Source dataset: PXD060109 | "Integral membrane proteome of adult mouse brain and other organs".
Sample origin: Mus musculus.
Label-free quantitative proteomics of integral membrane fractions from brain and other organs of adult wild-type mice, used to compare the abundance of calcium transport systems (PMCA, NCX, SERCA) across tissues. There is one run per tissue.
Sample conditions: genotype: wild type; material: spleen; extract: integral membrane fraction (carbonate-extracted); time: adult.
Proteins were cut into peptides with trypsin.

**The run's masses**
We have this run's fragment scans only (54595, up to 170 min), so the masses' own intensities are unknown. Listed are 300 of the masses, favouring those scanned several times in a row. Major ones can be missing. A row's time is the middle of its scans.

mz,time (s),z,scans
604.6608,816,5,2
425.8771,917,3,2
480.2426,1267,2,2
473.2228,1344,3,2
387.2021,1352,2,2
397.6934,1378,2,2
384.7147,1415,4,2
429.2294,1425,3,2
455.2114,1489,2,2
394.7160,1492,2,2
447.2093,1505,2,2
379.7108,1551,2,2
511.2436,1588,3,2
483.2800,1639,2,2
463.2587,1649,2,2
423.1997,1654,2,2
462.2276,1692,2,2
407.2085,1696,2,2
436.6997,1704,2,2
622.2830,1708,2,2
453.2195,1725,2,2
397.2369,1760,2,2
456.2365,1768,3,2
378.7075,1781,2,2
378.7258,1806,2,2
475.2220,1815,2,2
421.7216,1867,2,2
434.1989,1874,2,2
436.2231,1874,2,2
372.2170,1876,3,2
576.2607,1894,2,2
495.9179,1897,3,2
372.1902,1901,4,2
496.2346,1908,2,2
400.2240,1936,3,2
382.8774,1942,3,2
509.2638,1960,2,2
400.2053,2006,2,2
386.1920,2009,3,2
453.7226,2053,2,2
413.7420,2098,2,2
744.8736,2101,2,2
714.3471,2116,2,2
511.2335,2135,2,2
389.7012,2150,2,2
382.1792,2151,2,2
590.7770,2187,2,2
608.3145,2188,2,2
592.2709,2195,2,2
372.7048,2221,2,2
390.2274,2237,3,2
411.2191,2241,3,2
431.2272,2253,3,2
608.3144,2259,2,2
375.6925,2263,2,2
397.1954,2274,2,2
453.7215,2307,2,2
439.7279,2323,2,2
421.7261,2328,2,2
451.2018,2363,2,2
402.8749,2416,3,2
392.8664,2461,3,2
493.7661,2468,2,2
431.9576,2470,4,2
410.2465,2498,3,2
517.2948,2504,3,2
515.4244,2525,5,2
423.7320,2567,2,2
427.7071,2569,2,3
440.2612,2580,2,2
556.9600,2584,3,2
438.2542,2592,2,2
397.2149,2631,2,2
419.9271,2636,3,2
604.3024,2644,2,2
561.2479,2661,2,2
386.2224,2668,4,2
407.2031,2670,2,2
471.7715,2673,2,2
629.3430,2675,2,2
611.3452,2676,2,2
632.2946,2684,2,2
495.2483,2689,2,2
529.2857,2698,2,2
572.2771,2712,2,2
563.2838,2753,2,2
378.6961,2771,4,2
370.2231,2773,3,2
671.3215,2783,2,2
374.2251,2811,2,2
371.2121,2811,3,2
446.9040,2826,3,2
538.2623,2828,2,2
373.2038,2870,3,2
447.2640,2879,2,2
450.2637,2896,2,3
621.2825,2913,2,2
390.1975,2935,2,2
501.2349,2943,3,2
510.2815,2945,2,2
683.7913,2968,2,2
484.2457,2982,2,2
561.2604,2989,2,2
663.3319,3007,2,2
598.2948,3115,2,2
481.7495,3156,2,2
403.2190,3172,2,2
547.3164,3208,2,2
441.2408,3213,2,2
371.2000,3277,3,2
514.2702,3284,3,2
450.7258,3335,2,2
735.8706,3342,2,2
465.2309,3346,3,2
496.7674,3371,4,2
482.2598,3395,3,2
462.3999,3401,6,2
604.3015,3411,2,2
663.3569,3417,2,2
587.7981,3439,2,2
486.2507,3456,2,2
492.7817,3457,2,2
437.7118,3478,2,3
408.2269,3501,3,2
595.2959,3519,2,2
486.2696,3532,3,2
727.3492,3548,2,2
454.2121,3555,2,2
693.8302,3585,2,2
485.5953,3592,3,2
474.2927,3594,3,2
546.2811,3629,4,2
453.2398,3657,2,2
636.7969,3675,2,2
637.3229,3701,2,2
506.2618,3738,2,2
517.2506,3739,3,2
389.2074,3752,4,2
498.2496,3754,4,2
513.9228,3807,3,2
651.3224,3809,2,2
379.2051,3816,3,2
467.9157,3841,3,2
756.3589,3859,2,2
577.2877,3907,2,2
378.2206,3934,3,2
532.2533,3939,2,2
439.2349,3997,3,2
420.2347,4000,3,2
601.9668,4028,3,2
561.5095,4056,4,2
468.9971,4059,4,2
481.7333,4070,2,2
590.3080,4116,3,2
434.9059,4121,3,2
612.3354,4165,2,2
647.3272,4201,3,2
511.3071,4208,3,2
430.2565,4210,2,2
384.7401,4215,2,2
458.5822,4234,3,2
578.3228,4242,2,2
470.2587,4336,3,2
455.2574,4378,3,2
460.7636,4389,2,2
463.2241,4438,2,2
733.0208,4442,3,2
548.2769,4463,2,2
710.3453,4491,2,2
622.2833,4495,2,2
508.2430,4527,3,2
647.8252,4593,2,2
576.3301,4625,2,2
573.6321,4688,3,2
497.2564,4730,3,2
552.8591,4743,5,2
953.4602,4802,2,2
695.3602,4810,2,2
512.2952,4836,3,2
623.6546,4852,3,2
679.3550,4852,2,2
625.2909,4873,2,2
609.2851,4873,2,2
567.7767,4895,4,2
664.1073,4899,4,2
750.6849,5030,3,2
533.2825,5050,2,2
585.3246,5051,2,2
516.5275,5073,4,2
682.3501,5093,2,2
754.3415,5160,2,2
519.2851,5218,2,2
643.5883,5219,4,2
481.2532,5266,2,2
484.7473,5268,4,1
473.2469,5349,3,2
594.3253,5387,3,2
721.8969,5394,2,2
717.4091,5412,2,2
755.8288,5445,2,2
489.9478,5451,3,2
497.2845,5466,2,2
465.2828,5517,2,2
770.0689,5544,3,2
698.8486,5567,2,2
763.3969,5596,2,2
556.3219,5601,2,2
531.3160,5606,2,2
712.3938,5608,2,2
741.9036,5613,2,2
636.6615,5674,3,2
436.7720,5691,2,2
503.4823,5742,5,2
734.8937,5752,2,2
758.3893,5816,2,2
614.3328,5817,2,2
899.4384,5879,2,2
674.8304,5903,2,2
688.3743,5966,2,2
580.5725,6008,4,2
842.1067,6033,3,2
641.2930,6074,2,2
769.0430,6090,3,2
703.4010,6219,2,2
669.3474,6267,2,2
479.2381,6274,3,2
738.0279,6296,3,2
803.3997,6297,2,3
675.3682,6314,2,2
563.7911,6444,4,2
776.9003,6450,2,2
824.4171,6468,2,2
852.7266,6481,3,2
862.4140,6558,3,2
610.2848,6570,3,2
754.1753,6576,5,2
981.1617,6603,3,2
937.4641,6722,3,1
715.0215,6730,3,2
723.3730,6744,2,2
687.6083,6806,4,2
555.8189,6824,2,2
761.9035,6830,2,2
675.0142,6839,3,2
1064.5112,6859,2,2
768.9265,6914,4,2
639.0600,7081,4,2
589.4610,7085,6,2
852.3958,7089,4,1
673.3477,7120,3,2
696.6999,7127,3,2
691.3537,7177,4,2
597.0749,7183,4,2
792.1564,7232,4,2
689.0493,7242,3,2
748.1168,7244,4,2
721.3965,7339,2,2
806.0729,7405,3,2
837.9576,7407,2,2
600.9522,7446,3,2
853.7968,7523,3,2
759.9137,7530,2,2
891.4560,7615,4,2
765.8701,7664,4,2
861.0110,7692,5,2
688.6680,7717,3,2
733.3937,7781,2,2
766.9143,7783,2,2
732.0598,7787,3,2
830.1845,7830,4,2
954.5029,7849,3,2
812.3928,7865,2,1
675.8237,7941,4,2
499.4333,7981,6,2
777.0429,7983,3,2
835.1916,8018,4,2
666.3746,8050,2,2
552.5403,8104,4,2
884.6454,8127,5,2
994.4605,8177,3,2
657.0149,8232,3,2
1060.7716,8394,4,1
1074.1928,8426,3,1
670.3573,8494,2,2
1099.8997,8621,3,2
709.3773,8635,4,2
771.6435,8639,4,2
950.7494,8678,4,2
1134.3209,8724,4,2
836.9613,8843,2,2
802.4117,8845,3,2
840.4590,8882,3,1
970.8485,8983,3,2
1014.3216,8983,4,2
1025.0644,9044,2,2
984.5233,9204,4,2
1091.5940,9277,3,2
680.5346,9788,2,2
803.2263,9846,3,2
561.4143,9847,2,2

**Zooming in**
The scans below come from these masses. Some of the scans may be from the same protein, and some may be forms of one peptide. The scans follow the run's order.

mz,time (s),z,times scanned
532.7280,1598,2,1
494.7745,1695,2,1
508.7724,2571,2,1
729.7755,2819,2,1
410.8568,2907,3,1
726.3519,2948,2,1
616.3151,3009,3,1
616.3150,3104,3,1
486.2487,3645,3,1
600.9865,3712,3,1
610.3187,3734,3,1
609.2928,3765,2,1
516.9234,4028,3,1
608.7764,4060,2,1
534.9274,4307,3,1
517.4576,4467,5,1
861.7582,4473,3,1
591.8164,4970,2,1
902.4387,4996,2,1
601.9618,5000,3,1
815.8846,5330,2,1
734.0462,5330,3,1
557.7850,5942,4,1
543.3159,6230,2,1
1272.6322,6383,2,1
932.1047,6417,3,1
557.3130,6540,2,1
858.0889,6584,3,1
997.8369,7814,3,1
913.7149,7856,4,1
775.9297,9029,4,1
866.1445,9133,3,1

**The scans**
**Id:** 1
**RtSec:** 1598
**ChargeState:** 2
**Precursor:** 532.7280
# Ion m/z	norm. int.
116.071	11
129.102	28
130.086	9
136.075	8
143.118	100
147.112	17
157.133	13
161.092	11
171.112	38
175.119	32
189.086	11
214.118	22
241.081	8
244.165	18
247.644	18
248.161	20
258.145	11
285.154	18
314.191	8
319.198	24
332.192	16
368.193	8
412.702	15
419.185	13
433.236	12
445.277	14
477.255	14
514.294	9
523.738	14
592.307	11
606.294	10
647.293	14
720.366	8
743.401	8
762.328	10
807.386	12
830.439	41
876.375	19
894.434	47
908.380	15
Interpretation: STNDIDDRE [0.90]
Source protein: Chemokine-like factor (Cklf, Q9DAS1)
Fragment annotation:
161.092  a2
189.086  b2
419.185  y3
647.293  y5
762.328  y6
876.375  y7

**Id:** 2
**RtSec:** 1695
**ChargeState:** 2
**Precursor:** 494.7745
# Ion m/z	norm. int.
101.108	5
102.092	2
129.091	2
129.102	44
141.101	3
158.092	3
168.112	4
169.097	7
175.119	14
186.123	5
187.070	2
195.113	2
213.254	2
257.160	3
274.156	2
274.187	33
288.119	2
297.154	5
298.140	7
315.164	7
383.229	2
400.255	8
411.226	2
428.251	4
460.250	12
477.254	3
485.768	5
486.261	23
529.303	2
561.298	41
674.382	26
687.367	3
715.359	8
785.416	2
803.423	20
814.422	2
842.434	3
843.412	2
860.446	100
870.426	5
Interpretation: KGEITGEVR [0.50] or KGELTGEVR [0.50]
I/L variants: identical fragment masses.
Source protein: Filamin-A (Flna, Q8BTM8) (or a close relative)
Fragment annotation (top candidate):
101.108  a1
158.092  y1-NH3
168.112  b2-H2O
169.097  b2-NH3
175.119  y1
186.123  b2
187.070  internal GE
257.160  y2-NH3
274.187  y2
288.119  internal TGE
297.154  b3-H2O
298.140  b3-NH3
315.164  b3
400.255  a4
411.226  b4-NH3
428.251  b4
460.250  y4
485.768  prec-H2O²⁺
486.261  prec-NH3²⁺
529.303  b5
561.298  y5
674.382  y6
687.367  a7
715.359  b7
785.416  y7-H2O
803.423  y7
814.422  b8
842.434  y8-H2O
843.412  y8-NH3
860.446  y8

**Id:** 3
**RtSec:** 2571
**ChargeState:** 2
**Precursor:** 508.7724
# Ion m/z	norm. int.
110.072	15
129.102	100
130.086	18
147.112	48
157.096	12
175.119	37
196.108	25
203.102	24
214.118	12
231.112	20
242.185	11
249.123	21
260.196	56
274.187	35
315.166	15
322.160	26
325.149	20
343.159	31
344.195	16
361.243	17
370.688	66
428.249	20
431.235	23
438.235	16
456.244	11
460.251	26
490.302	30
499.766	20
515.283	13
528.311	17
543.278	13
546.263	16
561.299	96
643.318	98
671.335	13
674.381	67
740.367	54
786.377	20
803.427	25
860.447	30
Interpretation: [Formyl]-KGEITGEVR [0.70] or [Formyl]-KGELTGEVR [0.20]
I/L variants: identical fragment masses.
Source protein: Filamin-A (Flna, Q8BTM8) (or a close relative)
Fragment annotation (top candidate):
129.102  a1
157.096  b1
175.119  y1
196.108  b2-H2O
214.118  b2
274.187  y2
315.166  a3
325.149  b3-H2O
343.159  b3
428.249  a4
438.235  b4-H2O
456.244  b4
460.251  y4
499.766  prec-H2O²⁺
561.299  y5
674.381  y6
803.427  y7
860.447  y8

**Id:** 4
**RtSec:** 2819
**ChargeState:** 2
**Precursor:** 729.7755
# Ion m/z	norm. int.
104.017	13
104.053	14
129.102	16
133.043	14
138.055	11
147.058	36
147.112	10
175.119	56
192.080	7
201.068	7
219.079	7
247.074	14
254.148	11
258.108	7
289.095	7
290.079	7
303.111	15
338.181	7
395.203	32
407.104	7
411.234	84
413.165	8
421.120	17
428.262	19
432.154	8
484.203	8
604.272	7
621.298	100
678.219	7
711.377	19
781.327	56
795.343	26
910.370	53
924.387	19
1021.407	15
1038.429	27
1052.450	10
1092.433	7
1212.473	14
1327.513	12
Interpretation: MDC[Propionamide]QEC[Carbamidomethyl]PEGYR [0.90]
Source protein: Filamin-A (Flna, Q8BTM8)
Fragment annotation:
104.053  immonium M
133.043  immonium C(cam)
175.119  y1
219.079  a2
247.074  b2
258.108  internal QE
290.079  internal DC[Propionamide]
303.111  internal C[Propionamide]Q
338.181  y2
395.203  y3
421.120  b3
432.154  internal C[Propionamide]QE
604.272  y5-NH3
621.298  y5
678.219  b5
781.327  y6
910.370  y7
1021.407  y8-NH3
1038.429  y8
1212.473  y9
1327.513  y10

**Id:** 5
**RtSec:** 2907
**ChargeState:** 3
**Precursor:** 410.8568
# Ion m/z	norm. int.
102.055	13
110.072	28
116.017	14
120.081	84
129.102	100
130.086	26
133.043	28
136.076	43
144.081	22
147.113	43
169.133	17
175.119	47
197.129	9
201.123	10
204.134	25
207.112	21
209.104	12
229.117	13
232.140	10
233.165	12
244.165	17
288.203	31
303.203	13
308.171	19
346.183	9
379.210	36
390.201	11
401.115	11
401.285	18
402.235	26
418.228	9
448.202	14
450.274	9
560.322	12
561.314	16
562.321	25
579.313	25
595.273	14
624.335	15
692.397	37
Interpretation: AHVAPC[Carbamidomethyl]FDAS[Formyl]K [0.85]
Source protein: Filamin-A (Flna, Q8BTM8)
Fragment annotation:
110.072  immonium H
120.081  immonium F
129.102  y1-H2O
130.086  y1-NH3
133.043  immonium C(cam)
147.113  y1
209.104  b2
308.171  b3
379.210  b4
448.202  y4
595.273  y5

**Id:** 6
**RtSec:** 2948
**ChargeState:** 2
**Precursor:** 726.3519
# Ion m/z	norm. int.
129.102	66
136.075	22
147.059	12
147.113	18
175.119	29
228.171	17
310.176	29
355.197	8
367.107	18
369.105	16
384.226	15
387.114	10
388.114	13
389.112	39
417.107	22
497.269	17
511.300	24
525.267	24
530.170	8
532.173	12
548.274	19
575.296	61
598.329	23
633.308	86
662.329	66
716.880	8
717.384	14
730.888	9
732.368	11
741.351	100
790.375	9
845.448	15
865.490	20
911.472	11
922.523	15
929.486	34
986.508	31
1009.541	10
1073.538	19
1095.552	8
Interpretation: VKC[Trioxidation]SGPGLSP[Oxidation]GMVR [0.65] or VKC[Trioxidation]SGPGLSPGM[Oxidation]VR [0.20]
The doubt is over which residue is modified.
Source protein: Filamin-A (Flna, Q8BTM8)
Fragment annotation (top candidate):
175.119  y1
228.171  b2
355.197  internal PGLS
525.267  internal PGLSP[Oxidation]G
575.296  y5
662.329  y6
790.375  b8
911.472  y9-H2O
929.486  y9
986.508  y10
1073.538  y11

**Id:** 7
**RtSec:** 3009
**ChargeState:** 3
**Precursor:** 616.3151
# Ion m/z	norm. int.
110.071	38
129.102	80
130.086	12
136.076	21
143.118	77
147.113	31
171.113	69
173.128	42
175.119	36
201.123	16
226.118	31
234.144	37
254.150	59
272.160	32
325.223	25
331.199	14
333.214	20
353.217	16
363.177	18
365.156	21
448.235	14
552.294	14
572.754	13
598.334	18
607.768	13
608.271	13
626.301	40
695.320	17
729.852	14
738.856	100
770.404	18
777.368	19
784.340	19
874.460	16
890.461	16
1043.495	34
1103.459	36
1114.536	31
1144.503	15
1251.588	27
Interpretation: VATVPQHATS[Formyl]GPGPADVSK [0.60] or VATVPQHAT[Formyl]SGPGPADVSK [0.25]
The doubt is over which residue is modified.
Source protein: Filamin-A (Flna, Q8BTM8)
Fragment annotation (top candidate):
110.071  immonium H
129.102  y1-H2O
130.086  y1-NH3
143.118  a2
147.113  y1
171.113  b2
173.128  internal TV-CO
201.123  internal TV
226.118  internal PQ
234.144  y2
254.150  b3-H2O
272.160  b3
333.214  y3
353.217  b4-H2O
363.177  internal PQH
448.235  y4
626.301  y13²⁺
729.852  y15-H2O²⁺
738.856  y15²⁺
770.404  y8
1043.495  y11
1114.536  y12
1251.588  y13

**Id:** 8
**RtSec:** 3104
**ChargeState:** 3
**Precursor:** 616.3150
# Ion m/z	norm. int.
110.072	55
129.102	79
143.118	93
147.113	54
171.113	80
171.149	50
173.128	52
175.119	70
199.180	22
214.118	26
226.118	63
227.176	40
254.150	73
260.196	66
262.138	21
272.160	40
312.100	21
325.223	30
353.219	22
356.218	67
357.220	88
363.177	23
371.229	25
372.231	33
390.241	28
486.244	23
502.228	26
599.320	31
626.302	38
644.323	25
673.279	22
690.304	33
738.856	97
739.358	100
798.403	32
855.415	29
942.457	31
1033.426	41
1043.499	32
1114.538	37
Interpretation: VATVPQHATSGPGPADVS[Formyl]K [0.90]
Source protein: Filamin-A (Flna, Q8BTM8)
Fragment annotation:
110.072  immonium H
129.102  y1-H2O
143.118  a2
147.113  y1
171.113  b2
226.118  internal PQ
254.150  b3-H2O
262.138  y2
272.160  b3
353.219  b4-H2O
363.177  internal PQH
371.229  b4
626.302  y13²⁺
644.323  y6
738.856  y15²⁺
739.358  y15²⁺ 13C
798.403  y8
855.415  y9
942.457  y10
1043.499  y11
1114.538  y12

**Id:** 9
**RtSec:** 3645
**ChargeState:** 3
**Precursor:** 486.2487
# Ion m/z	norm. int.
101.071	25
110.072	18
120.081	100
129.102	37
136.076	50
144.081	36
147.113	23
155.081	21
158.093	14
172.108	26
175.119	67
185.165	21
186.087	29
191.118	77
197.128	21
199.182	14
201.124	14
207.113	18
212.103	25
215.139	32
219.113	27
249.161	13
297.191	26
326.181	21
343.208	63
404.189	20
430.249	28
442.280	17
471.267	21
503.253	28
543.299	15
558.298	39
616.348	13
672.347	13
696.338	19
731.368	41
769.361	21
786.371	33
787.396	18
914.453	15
Interpretation: AFGPGLQGGNAGSPAR [0.99]
Source protein: Filamin-A (Flna, Q8BTM8)
Fragment annotation:
101.071  immonium Q
120.081  immonium F
155.081  internal GP
158.093  y1-NH3
172.108  y3²⁺
175.119  y1
186.087  internal QG
191.118  a2
207.113  y4-NH3²⁺
212.103  internal GPG
219.113  b2
326.181  y3-NH3
343.208  y3
430.249  y4
543.299  b6
558.298  y6
672.347  y7
769.361  y9-NH3
786.371  y9
914.453  y10

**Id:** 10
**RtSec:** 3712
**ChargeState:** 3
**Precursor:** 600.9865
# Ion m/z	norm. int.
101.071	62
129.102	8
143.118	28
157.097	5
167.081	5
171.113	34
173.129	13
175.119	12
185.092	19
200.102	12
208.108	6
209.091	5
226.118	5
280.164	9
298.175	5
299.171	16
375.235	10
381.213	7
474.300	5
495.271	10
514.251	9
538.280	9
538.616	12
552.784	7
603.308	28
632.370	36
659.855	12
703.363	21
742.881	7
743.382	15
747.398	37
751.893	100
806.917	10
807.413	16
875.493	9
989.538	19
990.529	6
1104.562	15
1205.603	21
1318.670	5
Interpretation: VAQPSITDNKDGTVTVR [0.99]
Source protein: Filamin-A (Flna, Q8BTM8)
Fragment annotation:
101.071  immonium Q
143.118  a2
157.097  internal PS-CO
167.081  internal PS-H2O
171.113  b2
175.119  y1
185.092  internal PS
200.102  internal AQ
226.118  internal QP
280.164  internal PSI-H2O
298.175  internal PSI
299.171  b3
375.235  y3
474.300  y4
495.271  y9²⁺
514.251  internal PSITD
552.784  y10²⁺
603.308  y11²⁺
632.370  y6
659.855  y12²⁺
703.363  y13²⁺
742.881  y14-H2O²⁺
743.382  y14-NH3²⁺
747.398  y7
751.893  y14²⁺
806.917  y15-H2O²⁺
807.413  y15-NH3²⁺
875.493  y8
989.538  y9
1104.562  y10
1205.603  y11

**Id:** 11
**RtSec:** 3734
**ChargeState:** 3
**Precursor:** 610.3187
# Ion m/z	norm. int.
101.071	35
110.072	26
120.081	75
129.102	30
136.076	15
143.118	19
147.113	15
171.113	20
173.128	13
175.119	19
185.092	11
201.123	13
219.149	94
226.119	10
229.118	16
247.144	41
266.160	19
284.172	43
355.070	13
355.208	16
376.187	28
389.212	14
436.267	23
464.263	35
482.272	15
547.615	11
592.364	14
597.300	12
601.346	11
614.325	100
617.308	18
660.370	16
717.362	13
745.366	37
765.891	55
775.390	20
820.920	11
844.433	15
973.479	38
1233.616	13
Interpretation: VAQPSITDNKDGT[Formyl]VTVR [0.20] or VAQPSITDNKDGTVT[Formyl]VR [0.20]
The doubt is over which residue is modified.
Source protein: Filamin-A (Flna, Q8BTM8), if the peptide is right
Fragment annotation (top candidate):
101.071  immonium Q
143.118  a2
171.113  b2
175.119  y1
617.308  y11²⁺
660.370  y6
717.362  y13²⁺
765.891  y14²⁺
775.390  y7
820.920  y15-H2O²⁺
1233.616  y11

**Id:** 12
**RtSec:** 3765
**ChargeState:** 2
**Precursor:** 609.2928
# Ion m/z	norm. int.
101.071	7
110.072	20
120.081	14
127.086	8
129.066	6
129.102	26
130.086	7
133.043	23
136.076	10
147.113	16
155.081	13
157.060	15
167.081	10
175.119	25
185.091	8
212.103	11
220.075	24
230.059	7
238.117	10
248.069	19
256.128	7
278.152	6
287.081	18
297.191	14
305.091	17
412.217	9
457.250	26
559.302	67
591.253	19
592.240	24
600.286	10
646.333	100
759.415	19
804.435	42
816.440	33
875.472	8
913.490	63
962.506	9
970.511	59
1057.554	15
Interpretation: C[Carbamidomethyl]SGPGLSPGMVR [0.99]
Source protein: Filamin-A (Flna, Q8BTM8)
Fragment annotation:
127.086  internal GP-CO
133.043  a1
155.081  internal GP
167.081  internal SP-H2O
175.119  y1
185.091  internal SP
212.103  internal GPG
220.075  a2
230.059  b2-H2O
248.069  b2
287.081  b3-H2O
305.091  b3
457.250  y9²⁺
559.302  y5
600.286  prec-H2O²⁺
646.333  y6
759.415  y7
816.440  y8
913.490  y9
970.511  y10
1057.554  y11

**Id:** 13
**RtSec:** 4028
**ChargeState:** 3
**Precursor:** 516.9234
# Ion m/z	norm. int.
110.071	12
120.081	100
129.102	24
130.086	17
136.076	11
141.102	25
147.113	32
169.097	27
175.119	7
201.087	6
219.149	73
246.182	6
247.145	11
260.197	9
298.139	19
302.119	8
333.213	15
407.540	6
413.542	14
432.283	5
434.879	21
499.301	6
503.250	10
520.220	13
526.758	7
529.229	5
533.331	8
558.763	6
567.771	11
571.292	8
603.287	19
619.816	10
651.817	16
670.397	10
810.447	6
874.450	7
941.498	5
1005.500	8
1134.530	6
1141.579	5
Interpretation: FVPAEMGM[Oxidation]HTVSVK [0.95]
Source protein: Filamin-A (Flna, Q8BTM8)
Fragment annotation:
110.071  immonium H
120.081  immonium F
129.102  y1-H2O
130.086  y1-NH3
141.102  internal PA-CO
147.113  y1
169.097  internal PA
201.087  internal AE
219.149  a2
246.182  y2
247.145  b2
298.139  internal PAE
333.213  y3
432.283  y4
434.879  y12³⁺
503.250  y9²⁺
533.331  y5
558.763  y10-H2O²⁺
567.771  y10²⁺
571.292  y11-CH4SO²⁺
603.287  y11²⁺
619.816  y12-CH4SO²⁺
651.817  y12²⁺
670.397  y6
810.447  y8-CH4SO
874.450  y8
1005.500  y9
1134.530  y10

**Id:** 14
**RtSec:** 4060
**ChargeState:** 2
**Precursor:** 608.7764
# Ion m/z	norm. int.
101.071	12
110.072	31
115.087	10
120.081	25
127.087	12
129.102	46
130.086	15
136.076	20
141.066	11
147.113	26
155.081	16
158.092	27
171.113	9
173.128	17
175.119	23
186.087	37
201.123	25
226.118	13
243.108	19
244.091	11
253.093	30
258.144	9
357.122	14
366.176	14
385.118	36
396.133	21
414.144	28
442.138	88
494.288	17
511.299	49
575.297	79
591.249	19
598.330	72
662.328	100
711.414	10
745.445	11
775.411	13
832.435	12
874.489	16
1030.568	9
Interpretation: C[Pyro-carbamidomethyl]SGPGLSP[Oxidation]GMVR [0.30] or C[Pyro-carbamidomethyl]SGPGLSPGM[Oxidation]VR [0.05]
The doubt is over which residue is modified.
Source protein: Filamin-A (Flna, Q8BTM8), if the peptide is right
Fragment annotation (top candidate):
158.092  y1-NH3
175.119  y1
258.144  internal GLS
357.122  a4
385.118  b4
414.144  a5
442.138  b5
575.297  y5
662.328  y6
775.411  y7
832.435  y8

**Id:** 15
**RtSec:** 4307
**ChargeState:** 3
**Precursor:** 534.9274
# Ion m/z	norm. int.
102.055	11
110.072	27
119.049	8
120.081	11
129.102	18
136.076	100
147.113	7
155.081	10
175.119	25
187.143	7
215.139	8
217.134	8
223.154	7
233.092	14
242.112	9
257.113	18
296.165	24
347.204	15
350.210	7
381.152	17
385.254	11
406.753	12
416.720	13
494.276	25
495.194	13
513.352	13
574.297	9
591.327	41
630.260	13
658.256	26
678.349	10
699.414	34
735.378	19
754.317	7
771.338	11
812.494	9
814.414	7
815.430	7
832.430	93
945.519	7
Interpretation: YNDQHIPGSPFTAR [0.99]
Source protein: Filamin-A (Flna, Q8BTM8)
Fragment annotation:
110.072  immonium H
120.081  immonium F
136.076  immonium Y
155.081  internal PG
175.119  y1
242.112  internal PGS
296.165  y5²⁺
347.204  y3
381.152  internal DQH
416.720  y8²⁺
494.276  y4
495.194  internal NDQH
574.297  y5-NH3
591.327  y5
630.260  a5
658.256  b5
678.349  y6
735.378  y7
754.317  b6-NH3
771.338  b6
814.414  y8-H2O
832.430  y8
945.519  y9

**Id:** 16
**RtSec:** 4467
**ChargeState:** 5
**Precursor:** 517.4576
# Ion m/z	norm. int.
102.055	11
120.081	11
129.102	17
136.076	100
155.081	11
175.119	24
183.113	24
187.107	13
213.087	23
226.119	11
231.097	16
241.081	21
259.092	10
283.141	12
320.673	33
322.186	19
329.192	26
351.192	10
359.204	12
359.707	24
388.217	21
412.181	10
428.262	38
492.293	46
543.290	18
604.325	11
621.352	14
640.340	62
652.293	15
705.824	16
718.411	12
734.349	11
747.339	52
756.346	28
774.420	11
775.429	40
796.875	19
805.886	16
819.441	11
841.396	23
Interpretation: KTHIQDNHDGTYTVAYVPDVPGR [0.90]
Source protein: Filamin-A (Flna, Q8BTM8)
Fragment annotation:
136.076  immonium Y
155.081  internal PG
175.119  y1
213.087  internal PD
320.673  y6²⁺
329.192  y3
428.262  y4
543.290  y5
640.340  y6
705.824  b12²⁺
747.339  b13-H2O²⁺
756.346  b13²⁺
796.875  b14-H2O²⁺
805.886  b14²⁺
841.396  b15²⁺

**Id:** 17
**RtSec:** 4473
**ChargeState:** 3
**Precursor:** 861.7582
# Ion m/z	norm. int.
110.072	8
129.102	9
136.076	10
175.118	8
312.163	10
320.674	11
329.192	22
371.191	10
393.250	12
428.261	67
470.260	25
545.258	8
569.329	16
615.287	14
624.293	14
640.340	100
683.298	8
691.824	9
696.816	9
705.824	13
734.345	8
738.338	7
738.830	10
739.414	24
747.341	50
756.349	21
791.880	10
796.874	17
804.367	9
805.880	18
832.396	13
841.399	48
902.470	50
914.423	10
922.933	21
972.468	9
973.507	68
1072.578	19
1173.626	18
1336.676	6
The same neutral mass as scan 16, in a different charge state and at about the same time. Recurring here: that scan's b13²⁺, b14²⁺, b15²⁺, y1, y3, y4, y6 and y6²⁺.
Interpretation: KTHIQDNHDGTYTVAYVPDVPGR [0.99]
Source protein: Filamin-A (Flna, Q8BTM8)
Fragment annotation:
110.072  immonium H
136.076  immonium Y
175.118  y1
312.163  y3-NH3
320.674  y6²⁺
329.192  y3
428.261  y4
545.258  b9²⁺
615.287  b11-H2O²⁺
624.293  b11²⁺
640.340  y6
696.816  b12-H2O²⁺
705.824  b12²⁺
739.414  y7
747.341  b13-H2O²⁺
756.349  b13²⁺
796.874  b14-H2O²⁺
805.880  b14²⁺
832.396  b15-H2O²⁺
841.399  b15²⁺
902.470  y8
914.423  b16-NH3²⁺
922.933  b16²⁺
972.468  b17²⁺
973.507  y9
1072.578  y10
1173.626  y11
1336.676  y12

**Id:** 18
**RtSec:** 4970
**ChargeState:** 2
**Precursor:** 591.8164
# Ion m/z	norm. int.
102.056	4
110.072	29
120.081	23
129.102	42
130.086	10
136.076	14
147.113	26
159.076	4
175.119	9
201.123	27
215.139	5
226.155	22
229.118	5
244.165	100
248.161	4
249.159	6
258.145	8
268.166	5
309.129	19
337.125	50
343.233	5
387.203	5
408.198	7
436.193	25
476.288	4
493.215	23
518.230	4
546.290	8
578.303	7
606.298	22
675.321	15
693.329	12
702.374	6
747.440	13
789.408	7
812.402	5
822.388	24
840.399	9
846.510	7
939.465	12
Interpretation: [Formyl]-NGHVGISFVPK [0.85]
Source protein: Filamin-A (Flna, Q8BTM8)
Fragment annotation:
110.072  immonium H
120.081  immonium F
129.102  y1-H2O
130.086  y1-NH3
147.113  y1
201.123  internal IS
226.155  y2-H2O
244.165  y2
258.145  internal GIS
309.129  a3
337.125  b3
343.233  y3
408.198  a4
436.193  b4
493.215  b5
578.303  a6
606.298  b6
675.321  b7-H2O
693.329  b7
747.440  y7
812.402  a8
822.388  b8-H2O
840.399  b8
846.510  y8
939.465  b9

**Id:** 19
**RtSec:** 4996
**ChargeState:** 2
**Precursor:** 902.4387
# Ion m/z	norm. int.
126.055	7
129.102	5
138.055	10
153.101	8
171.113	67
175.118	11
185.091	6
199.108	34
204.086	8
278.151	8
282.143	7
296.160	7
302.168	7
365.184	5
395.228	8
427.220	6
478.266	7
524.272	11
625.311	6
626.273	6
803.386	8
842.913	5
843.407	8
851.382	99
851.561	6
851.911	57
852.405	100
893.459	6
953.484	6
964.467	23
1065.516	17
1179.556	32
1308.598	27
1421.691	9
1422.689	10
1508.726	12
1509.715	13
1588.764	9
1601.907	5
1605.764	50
Interpretation: TPPSLENTLPQC[Carbamidomethyl]YQR [0.99]
Source protein: Zinc transporter 7 (Slc30a7, Q9JKN1)
Fragment annotation:
171.113  a2
175.118  y1
185.091  internal PS
199.108  b2
278.151  b3-H2O
282.143  internal PPS
296.160  b3
365.184  b4-H2O
395.228  internal PPSL
427.220  internal PSLE
478.266  b5-H2O
524.272  internal PPSLE
625.311  b6
626.273  y4
803.386  y13²⁺
842.913  y14-H2O²⁺
843.407  y14-NH3²⁺
851.382  y6
851.911  y14²⁺
953.484  b9
964.467  y7
1065.516  y8
1179.556  y9
1308.598  y10
1421.691  y11
1422.689  y11 13C
1508.726  y12
1605.764  y13

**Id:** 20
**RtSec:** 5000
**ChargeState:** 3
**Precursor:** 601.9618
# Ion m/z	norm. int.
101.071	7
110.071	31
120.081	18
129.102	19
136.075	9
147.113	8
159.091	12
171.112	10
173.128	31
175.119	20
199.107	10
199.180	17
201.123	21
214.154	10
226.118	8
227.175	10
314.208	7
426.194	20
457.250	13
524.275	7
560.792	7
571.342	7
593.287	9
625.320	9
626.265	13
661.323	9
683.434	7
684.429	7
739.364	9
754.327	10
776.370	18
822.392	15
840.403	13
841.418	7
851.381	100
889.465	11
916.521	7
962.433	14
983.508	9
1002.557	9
Same neutral mass as scan 19, in a different charge state and at about the same time. Shared peaks include that scan's b2, b6, y1, y4 and y6.
Interpretation: TPPSLENTLPQC[Carbamidomethyl]YQR [0.99]
Source protein: Zinc transporter 7 (Slc30a7, Q9JKN1)
Fragment annotation:
101.071  immonium Q
136.075  immonium Y
171.112  a2
173.128  internal SL-CO
175.119  y1
199.107  b2
201.123  internal SL
226.118  internal PQ
426.194  y6²⁺
625.320  b6
626.265  y4
739.364  b7
754.327  y5
822.392  b8-H2O
840.403  b8
851.381  y6

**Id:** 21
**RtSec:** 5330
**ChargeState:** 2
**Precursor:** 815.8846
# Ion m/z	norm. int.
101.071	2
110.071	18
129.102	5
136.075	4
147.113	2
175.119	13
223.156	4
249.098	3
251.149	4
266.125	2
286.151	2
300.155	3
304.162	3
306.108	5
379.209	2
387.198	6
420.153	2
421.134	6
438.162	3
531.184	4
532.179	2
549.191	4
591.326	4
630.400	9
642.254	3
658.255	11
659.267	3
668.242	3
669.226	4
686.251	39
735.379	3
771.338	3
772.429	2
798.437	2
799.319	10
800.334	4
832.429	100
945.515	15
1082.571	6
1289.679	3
Relative to scan 15, this peptide measures about 27.99 Da heavier. Shared peaks include scan 15's y1, y5, y7, y8 and y9. Shifted by that mass: scan 15's b5 to 686.251.
Interpretation: [Formyl]-YNDQHIPGSPFTAR [0.90]
Source protein: Filamin-A (Flna, Q8BTM8)
Fragment annotation:
101.071  immonium Q
110.071  immonium H
136.075  immonium Y
175.119  y1
223.156  internal HI-CO
251.149  internal HI
266.125  internal QH
306.108  b2
379.209  internal QHI
421.134  b3
531.184  b4-H2O
549.191  b4
591.326  y5
658.255  a5
668.242  b5-H2O
669.226  b5-NH3
686.251  b5
735.379  y7
832.429  y8
945.515  y9
1082.571  y10

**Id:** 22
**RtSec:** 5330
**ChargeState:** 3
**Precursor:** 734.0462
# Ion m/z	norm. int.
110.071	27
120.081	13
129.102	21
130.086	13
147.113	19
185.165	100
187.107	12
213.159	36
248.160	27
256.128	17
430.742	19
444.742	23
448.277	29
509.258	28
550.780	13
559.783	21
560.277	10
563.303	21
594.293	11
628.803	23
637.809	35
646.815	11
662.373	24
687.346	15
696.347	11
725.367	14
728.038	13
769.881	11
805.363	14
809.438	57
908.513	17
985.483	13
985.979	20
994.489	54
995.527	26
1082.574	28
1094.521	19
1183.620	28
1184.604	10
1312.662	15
Interpretation: LVSNHSLHETSSVFVDSLTK [0.99]
Source protein: Filamin-A (Flna, Q8BTM8)
Fragment annotation:
110.071  immonium H
120.081  immonium F
129.102  y1-H2O
130.086  y1-NH3
147.113  y1
185.165  a2
187.107  internal VS
213.159  b2
248.160  y2
444.742  b8²⁺
448.277  y4
509.258  b9²⁺
550.780  b10-H2O²⁺
559.783  b10²⁺
563.303  y5
594.293  b11-H2O²⁺
637.809  b12-H2O²⁺
646.815  b12²⁺
662.373  y6
687.346  b13-H2O²⁺
696.347  b13²⁺
725.367  y13²⁺
728.038  prec-H2O³⁺
769.881  b14²⁺
809.438  y7
908.513  y8
985.483  y18-H2O²⁺
985.979  y18-NH3²⁺
994.489  y18²⁺
1082.574  y10
1183.620  y11
1312.662  y12

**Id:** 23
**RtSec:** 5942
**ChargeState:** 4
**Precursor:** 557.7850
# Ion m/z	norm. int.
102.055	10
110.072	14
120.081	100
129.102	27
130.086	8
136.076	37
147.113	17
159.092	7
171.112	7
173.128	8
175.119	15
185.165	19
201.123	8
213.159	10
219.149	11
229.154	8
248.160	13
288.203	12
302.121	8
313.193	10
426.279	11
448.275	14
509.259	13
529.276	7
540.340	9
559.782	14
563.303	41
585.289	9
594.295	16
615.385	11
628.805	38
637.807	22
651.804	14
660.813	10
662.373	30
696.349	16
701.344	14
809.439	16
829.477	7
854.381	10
Interpretation: LVSNHSLHETS[Formyl]SVFVDSLTK [0.40] or LVSNHSLHETSS[Formyl]VFVDSLTK [0.40]
The doubt is over which residue is modified.
Source protein: Filamin-A (Flna, Q8BTM8)
Fragment annotation (top candidate):
102.055  immonium E
110.072  immonium H
120.081  immonium F
129.102  y1-H2O
130.086  y1-NH3
147.113  y1
173.128  internal SL-CO
185.165  a2
201.123  internal SL
213.159  b2
248.160  y2
448.275  y4
509.259  b9²⁺
559.782  b10²⁺
563.303  y5
651.804  b12-H2O²⁺
660.813  b12²⁺
662.373  y6
701.344  b13-H2O²⁺
809.439  y7

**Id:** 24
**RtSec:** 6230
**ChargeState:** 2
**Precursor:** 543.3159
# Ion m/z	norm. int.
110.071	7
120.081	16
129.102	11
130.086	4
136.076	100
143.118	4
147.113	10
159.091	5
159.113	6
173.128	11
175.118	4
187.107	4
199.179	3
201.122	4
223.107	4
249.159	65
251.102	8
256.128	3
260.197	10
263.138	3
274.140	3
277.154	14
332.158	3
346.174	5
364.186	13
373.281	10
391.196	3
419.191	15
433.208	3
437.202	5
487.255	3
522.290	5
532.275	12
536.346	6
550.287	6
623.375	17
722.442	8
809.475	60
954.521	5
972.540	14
Interpretation: LYSVSYLLK [0.99]
Source protein: Filamin-A (Flna, Q8BTM8)
Fragment annotation:
129.102  y1-H2O
130.086  y1-NH3
136.076  immonium Y
147.113  y1
159.113  internal SV-CO
187.107  internal SV
223.107  internal YS-CO
249.159  a2
251.102  internal YS
256.128  internal SVS-H2O
260.197  y2
274.140  internal SVS
277.154  b2
346.174  b3-H2O
364.186  b3
373.281  y3
437.202  internal YSVS
522.290  a5
532.275  b5-H2O
536.346  y4
550.287  b5
623.375  y5
722.442  y6
809.475  y7
954.521  y8-H2O
972.540  y8

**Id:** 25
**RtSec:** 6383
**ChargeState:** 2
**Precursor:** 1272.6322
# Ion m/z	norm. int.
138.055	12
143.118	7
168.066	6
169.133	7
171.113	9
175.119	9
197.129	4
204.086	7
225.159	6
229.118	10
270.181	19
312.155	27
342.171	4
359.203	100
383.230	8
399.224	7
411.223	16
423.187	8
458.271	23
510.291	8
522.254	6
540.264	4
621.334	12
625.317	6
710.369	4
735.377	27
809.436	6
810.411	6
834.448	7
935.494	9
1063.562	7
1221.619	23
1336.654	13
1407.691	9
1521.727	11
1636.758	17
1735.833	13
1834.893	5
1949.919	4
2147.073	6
Interpretation: GLVEPVDVVDNADGTQTVNYVPSR [0.99]
Source protein: Filamin-A (Flna, Q8BTM8)
Fragment annotation:
143.118  a2
169.133  internal PV-CO
171.113  b2
175.119  y1
197.129  internal PV
229.118  internal VE
270.181  b3
312.155  internal PVD
359.203  y3
399.224  b4
411.223  internal PVDV
458.271  y4
510.291  internal PVDVV
621.334  y5
625.317  internal PVDVVD
710.369  b7
735.377  y6
809.436  b8
834.448  y7
935.494  y8
1063.562  y9
1221.619  y11
1336.654  y12
1407.691  y13
1521.727  y14
1636.758  y15
1735.833  y16
1834.893  y17
1949.919  y18

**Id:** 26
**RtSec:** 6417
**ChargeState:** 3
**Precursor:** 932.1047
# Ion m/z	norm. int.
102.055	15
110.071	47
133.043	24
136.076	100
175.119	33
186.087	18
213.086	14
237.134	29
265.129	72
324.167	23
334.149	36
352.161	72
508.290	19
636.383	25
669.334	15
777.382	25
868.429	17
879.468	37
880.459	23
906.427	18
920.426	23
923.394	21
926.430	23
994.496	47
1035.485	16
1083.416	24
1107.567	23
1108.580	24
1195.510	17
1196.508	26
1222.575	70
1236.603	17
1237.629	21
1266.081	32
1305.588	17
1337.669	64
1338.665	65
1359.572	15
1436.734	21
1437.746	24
Interpretation: [Formyl]-VHSPSGALEEC[Carbamidomethyl]YVTEIDQDKYAVR [0.85]
Source protein: Filamin-A (Flna, Q8BTM8)
Fragment annotation:
102.055  immonium E
110.071  immonium H
133.043  immonium C(cam)
136.076  immonium Y
175.119  y1
237.134  a2
265.129  b2
324.167  a3
334.149  b3-H2O
352.161  b3
508.290  y4
636.383  y5
669.334  y11²⁺
777.382  b8
879.468  y7
906.427  b9
926.430  prec-NH3³⁺
994.496  y8
1035.485  b10
1107.567  y9
1108.580  y9 13C
1195.510  b11
1236.603  y10
1337.669  y11
1338.665  y11 13C
1436.734  y12
1437.746  y12 13C

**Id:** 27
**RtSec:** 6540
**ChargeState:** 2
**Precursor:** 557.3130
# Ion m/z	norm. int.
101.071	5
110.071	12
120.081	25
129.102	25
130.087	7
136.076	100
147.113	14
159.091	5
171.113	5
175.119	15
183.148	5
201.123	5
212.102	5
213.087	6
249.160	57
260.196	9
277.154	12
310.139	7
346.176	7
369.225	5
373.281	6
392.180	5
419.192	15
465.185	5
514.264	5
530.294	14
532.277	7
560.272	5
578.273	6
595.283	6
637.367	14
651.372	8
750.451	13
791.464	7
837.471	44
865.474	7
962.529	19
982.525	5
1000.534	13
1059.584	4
Against scan 24, the neutral mass is about 27.99 Da heavier. Recurring here: that scan's b2, y1, y2 and y3. Shifted by that mass: that scan's y5 to 651.372, y7 to 837.471, y8 to 1000.534.
Interpretation: LYSVS[Formyl]YLLK [0.90]
Source protein: Filamin-A (Flna, Q8BTM8)
Fragment annotation:
129.102  y1-H2O
130.087  y1-NH3
136.076  immonium Y
147.113  y1
249.160  a2
260.196  y2
277.154  b2
346.176  b3-H2O
373.281  y3
392.180  internal S[Formyl]YL
560.272  b5-H2O
651.372  y5
837.471  y7
982.525  y8-H2O
1000.534  y8

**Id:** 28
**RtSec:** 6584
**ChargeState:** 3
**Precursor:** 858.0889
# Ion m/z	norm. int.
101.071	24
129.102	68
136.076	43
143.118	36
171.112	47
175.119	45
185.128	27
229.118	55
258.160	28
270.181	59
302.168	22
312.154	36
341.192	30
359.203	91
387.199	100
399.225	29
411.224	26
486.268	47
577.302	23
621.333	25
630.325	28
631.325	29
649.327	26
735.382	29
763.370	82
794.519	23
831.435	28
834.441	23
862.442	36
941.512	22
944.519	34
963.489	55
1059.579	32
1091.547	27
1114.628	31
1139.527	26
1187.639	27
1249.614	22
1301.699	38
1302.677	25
Relative to scan 25, the neutral mass is about 28.00 Da heavier. The peaks in common include scan 25's b2, b3, b4 and y1. Shifted by that mass: scan 25's y3 to 387.199, y4 to 486.268, y5 to 649.327, y6 to 763.370, y7 to 862.442.
Interpretation: GLVEPVDVVDNADGTQTVNYVPS[Formyl]R [0.80]
Source protein: Filamin-A (Flna, Q8BTM8), if the peptide is right
Fragment annotation:
101.071  immonium Q
136.076  immonium Y
143.118  a2
171.112  b2
175.119  y1
229.118  internal VE
270.181  b3
312.154  internal PVD
387.199  y3
399.225  b4
411.224  internal PVDV
486.268  y4
631.325  y5-H2O
649.327  y5
763.370  y6
862.442  y7
963.489  y8
1091.547  y9
1249.614  y11

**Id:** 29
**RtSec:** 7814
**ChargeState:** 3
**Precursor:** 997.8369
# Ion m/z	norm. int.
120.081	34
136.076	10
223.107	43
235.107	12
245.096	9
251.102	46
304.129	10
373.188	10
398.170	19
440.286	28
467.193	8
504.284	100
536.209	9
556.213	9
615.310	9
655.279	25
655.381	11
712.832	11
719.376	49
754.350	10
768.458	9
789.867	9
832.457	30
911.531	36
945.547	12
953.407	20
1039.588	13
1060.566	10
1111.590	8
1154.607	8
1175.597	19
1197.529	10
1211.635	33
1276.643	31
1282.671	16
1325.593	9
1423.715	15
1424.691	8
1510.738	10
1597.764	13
Interpretation: [Formyl]-FGGEHVPNSPFQVTALAGDQPTVQTPLR [0.30]
Source protein: Filamin-A (Flna, Q8BTM8), if the peptide is right
Fragment annotation:
120.081  immonium F
373.188  internal PFQ
556.213  b5
655.279  b6
712.832  b13²⁺
754.350  b14-H2O²⁺
789.867  b15-H2O²⁺
911.531  y8
953.407  b9
1039.588  y9
1154.607  y10
1197.529  b11
1211.635  y11
1282.671  y12
1325.593  b12

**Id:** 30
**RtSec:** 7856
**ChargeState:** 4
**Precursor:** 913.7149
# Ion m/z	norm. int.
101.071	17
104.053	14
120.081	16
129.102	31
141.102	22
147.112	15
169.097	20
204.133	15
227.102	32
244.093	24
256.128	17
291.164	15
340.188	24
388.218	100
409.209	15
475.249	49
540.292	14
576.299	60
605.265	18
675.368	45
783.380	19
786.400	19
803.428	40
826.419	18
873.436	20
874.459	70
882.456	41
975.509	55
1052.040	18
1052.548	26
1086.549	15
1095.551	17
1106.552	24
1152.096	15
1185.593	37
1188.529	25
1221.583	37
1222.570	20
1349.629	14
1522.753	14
Interpretation: APSVANIGSHC[Carbamidomethyl]DLSLKIPEISIQDMTAQVTSPSGK [0.99]
Source protein: Filamin-A (Flna, Q8BTM8)
Fragment annotation:
101.071  immonium Q
104.053  immonium M
129.102  y1-H2O
141.102  a2
147.112  y1
169.097  b2
204.133  y2
227.102  internal PE
244.093  internal QD
256.128  b3
291.164  y3
340.188  internal IPE
388.218  y4
475.249  y5
576.299  y6
605.265  b12²⁺
675.368  y7
786.400  y8-NH3
803.428  y8
874.459  y9
882.456  b17²⁺
975.509  y10
1052.040  b20²⁺
1052.548  b20²⁺ 13C
1086.549  b21-H2O²⁺
1095.551  b21²⁺
1106.552  y11
1152.096  b22²⁺
1221.583  y12
1349.629  y13
1522.753  b15

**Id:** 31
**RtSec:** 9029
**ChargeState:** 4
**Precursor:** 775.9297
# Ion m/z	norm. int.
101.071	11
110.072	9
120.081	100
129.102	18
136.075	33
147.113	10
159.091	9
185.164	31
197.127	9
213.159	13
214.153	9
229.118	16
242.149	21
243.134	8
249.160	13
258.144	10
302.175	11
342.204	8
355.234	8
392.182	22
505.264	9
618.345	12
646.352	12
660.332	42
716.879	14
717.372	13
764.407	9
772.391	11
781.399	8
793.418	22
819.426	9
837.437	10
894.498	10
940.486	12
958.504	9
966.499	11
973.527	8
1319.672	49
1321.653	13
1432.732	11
Interpretation: LYDIILQNLVELLQLPGLEEDRTFQK [0.90]
Source protein: Signal recognition particle subunit SRP68 (Srp68, Q8BMA6)
Fragment annotation:
101.071  immonium Q
120.081  immonium F
129.102  y1-H2O
136.075  immonium Y
147.113  y1
185.164  internal LV-CO
213.159  internal LV
214.153  internal LQ-CO
229.118  internal DI
242.149  internal LQ
243.134  internal EL
249.160  a2
258.144  y2-NH3
342.204  internal DII
355.234  internal ILQ
392.182  b3
505.264  b4
618.345  b5
660.332  y11²⁺
716.879  y12²⁺
772.391  y13-NH3²⁺
837.437  y14²⁺
958.504  y16²⁺
973.527  b8
1319.672  y11
1432.732  y12

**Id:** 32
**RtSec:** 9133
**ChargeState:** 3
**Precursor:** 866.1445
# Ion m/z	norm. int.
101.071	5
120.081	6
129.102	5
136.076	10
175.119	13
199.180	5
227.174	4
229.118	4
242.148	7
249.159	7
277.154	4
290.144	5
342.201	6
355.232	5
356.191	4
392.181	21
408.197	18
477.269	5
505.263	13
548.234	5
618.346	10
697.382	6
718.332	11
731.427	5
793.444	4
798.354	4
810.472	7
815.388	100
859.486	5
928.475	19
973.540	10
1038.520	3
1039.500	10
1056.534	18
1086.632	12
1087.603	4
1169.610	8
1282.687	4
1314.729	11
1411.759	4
Against scan 31, this peptide measures about 504.28 Da lighter. The peaks in common include scan 31's b3, b4, b5 and b8. Moved by the same mass, divided by the ion's charge: scan 31's y11 to 815.388 (y7 here), y11²⁺ to 408.197 (y7²⁺ here), y12 to 928.475 (y8 here).
Interpretation: LYDIILQNLVELLQLPGLEEDR [0.99]
Source protein: Signal recognition particle subunit SRP68 (Srp68, Q8BMA6)
Fragment annotation:
101.071  immonium Q
136.076  immonium Y
175.119  y1
199.180  internal II-CO
227.174  internal II
229.118  internal DI
242.148  internal LQ
249.159  a2
277.154  b2
290.144  y2
342.201  internal DII
355.232  internal ILQ
356.191  internal LQN
392.181  b3
408.197  y7²⁺
477.269  a4
505.263  b4
548.234  y4
618.346  b5
697.382  y12-H2O²⁺
718.332  y6
731.427  b6
798.354  y7-NH3
815.388  y7
859.486  b7
928.475  y8
973.540  b8
1038.520  y9-H2O
1039.500  y9-NH3
1056.534  y9
1086.632  b9
1169.610  y10
1282.687  y11
1314.729  b11
1411.759  y12

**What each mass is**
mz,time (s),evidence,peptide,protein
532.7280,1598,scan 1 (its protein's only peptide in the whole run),STNDIDDRE,Cklf (rests on one peptide)
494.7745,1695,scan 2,KGEITGEVR (I or L uncertain),Flna (or a close relative)
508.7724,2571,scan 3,[Formyl]-KGEITGEVR (I or L uncertain),Flna (or a close relative)
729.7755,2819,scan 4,MDC[Propionamide]QEC[Carbamidomethyl]PEGYR,Flna
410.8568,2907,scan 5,AHVAPC[Carbamidomethyl]FDAS[Formyl]K,Flna
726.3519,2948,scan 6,VKC[Trioxidation]SGPGLSP[Oxidation]GMVR (site uncertain),Flna
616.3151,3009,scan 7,VATVPQHATS[Formyl]GPGPADVSK (site uncertain),Flna
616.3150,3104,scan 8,VATVPQHATSGPGPADVS[Formyl]K,Flna
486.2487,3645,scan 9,AFGPGLQGGNAGSPAR,Flna
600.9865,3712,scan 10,VAQPSITDNKDGTVTVR,Flna
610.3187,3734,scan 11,VAQPSITDNKDGT[Formyl]VTVR (only a guess),"Flna, if the peptide is right"
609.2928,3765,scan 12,C[Carbamidomethyl]SGPGLSPGMVR,Flna
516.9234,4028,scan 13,FVPAEMGM[Oxidation]HTVSVK,Flna
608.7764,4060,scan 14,C[Pyro-carbamidomethyl]SGPGLSP[Oxidation]GMVR (only a guess),"Flna, if the peptide is right"
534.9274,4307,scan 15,YNDQHIPGSPFTAR,Flna
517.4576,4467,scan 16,KTHIQDNHDGTYTVAYVPDVPGR,Flna
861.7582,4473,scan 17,KTHIQDNHDGTYTVAYVPDVPGR,Flna
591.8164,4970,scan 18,[Formyl]-NGHVGISFVPK,Flna
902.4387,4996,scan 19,TPPSLENTLPQC[Carbamidomethyl]YQR,Slc30a7
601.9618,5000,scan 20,TPPSLENTLPQC[Carbamidomethyl]YQR,Slc30a7
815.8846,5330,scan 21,[Formyl]-YNDQHIPGSPFTAR,Flna
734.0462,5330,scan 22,LVSNHSLHETSSVFVDSLTK,Flna
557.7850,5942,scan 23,LVSNHSLHETS[Formyl]SVFVDSLTK (site uncertain),Flna
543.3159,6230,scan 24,LYSVSYLLK,Flna
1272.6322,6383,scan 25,GLVEPVDVVDNADGTQTVNYVPSR,Flna
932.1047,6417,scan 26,[Formyl]-VHSPSGALEEC[Carbamidomethyl]YVTEIDQDKYAVR,Flna
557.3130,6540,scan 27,LYSVS[Formyl]YLLK,Flna
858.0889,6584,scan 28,GLVEPVDVVDNADGTQTVNYVPS[Formyl]R (uncertain),"Flna, if the peptide is right"
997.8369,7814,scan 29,[Formyl]-FGGEHVPNSPFQVTALAGDQPTVQTPLR (only a guess),"Flna, if the peptide is right"
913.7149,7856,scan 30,APSVANIGSHC[Carbamidomethyl]DLSLKIPEISIQDMTAQVTSPSGK,Flna
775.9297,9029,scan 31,LYDIILQNLVELLQLPGLEEDRTFQK,Srp68
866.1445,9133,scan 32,LYDIILQNLVELLQLPGLEEDR,Srp68

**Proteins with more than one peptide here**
- Scans 2, 3, 4, 5, 6, 7, 8, 9, 10, 12, 13, 15, 16, 17, 18, 21, 22, 23, 24, 25, 26, 27 and 30: 17 peptides of Filamin-A (Flna, Q8BTM8). These scans cover residues 1072-1087, 1152-1162, 1451-1464, 1492-1515, 1593-1615, 1801-1809, 1815-1831, 1938-1951, 2004-2014, 2150-2184, 2202-2215, 2368-2391, 2474-2484, 2521-2559 and 2613-2621 of its 2647 residues. 1 of the peptides could also come from a close relative. Scans 11, 14, 28 and 29 may belong here too.
- Scans 31 and 32: 2 peptides of Signal recognition particle subunit SRP68 (Srp68, Q8BMA6). These scans cover residues 426-451 of its 625 residues.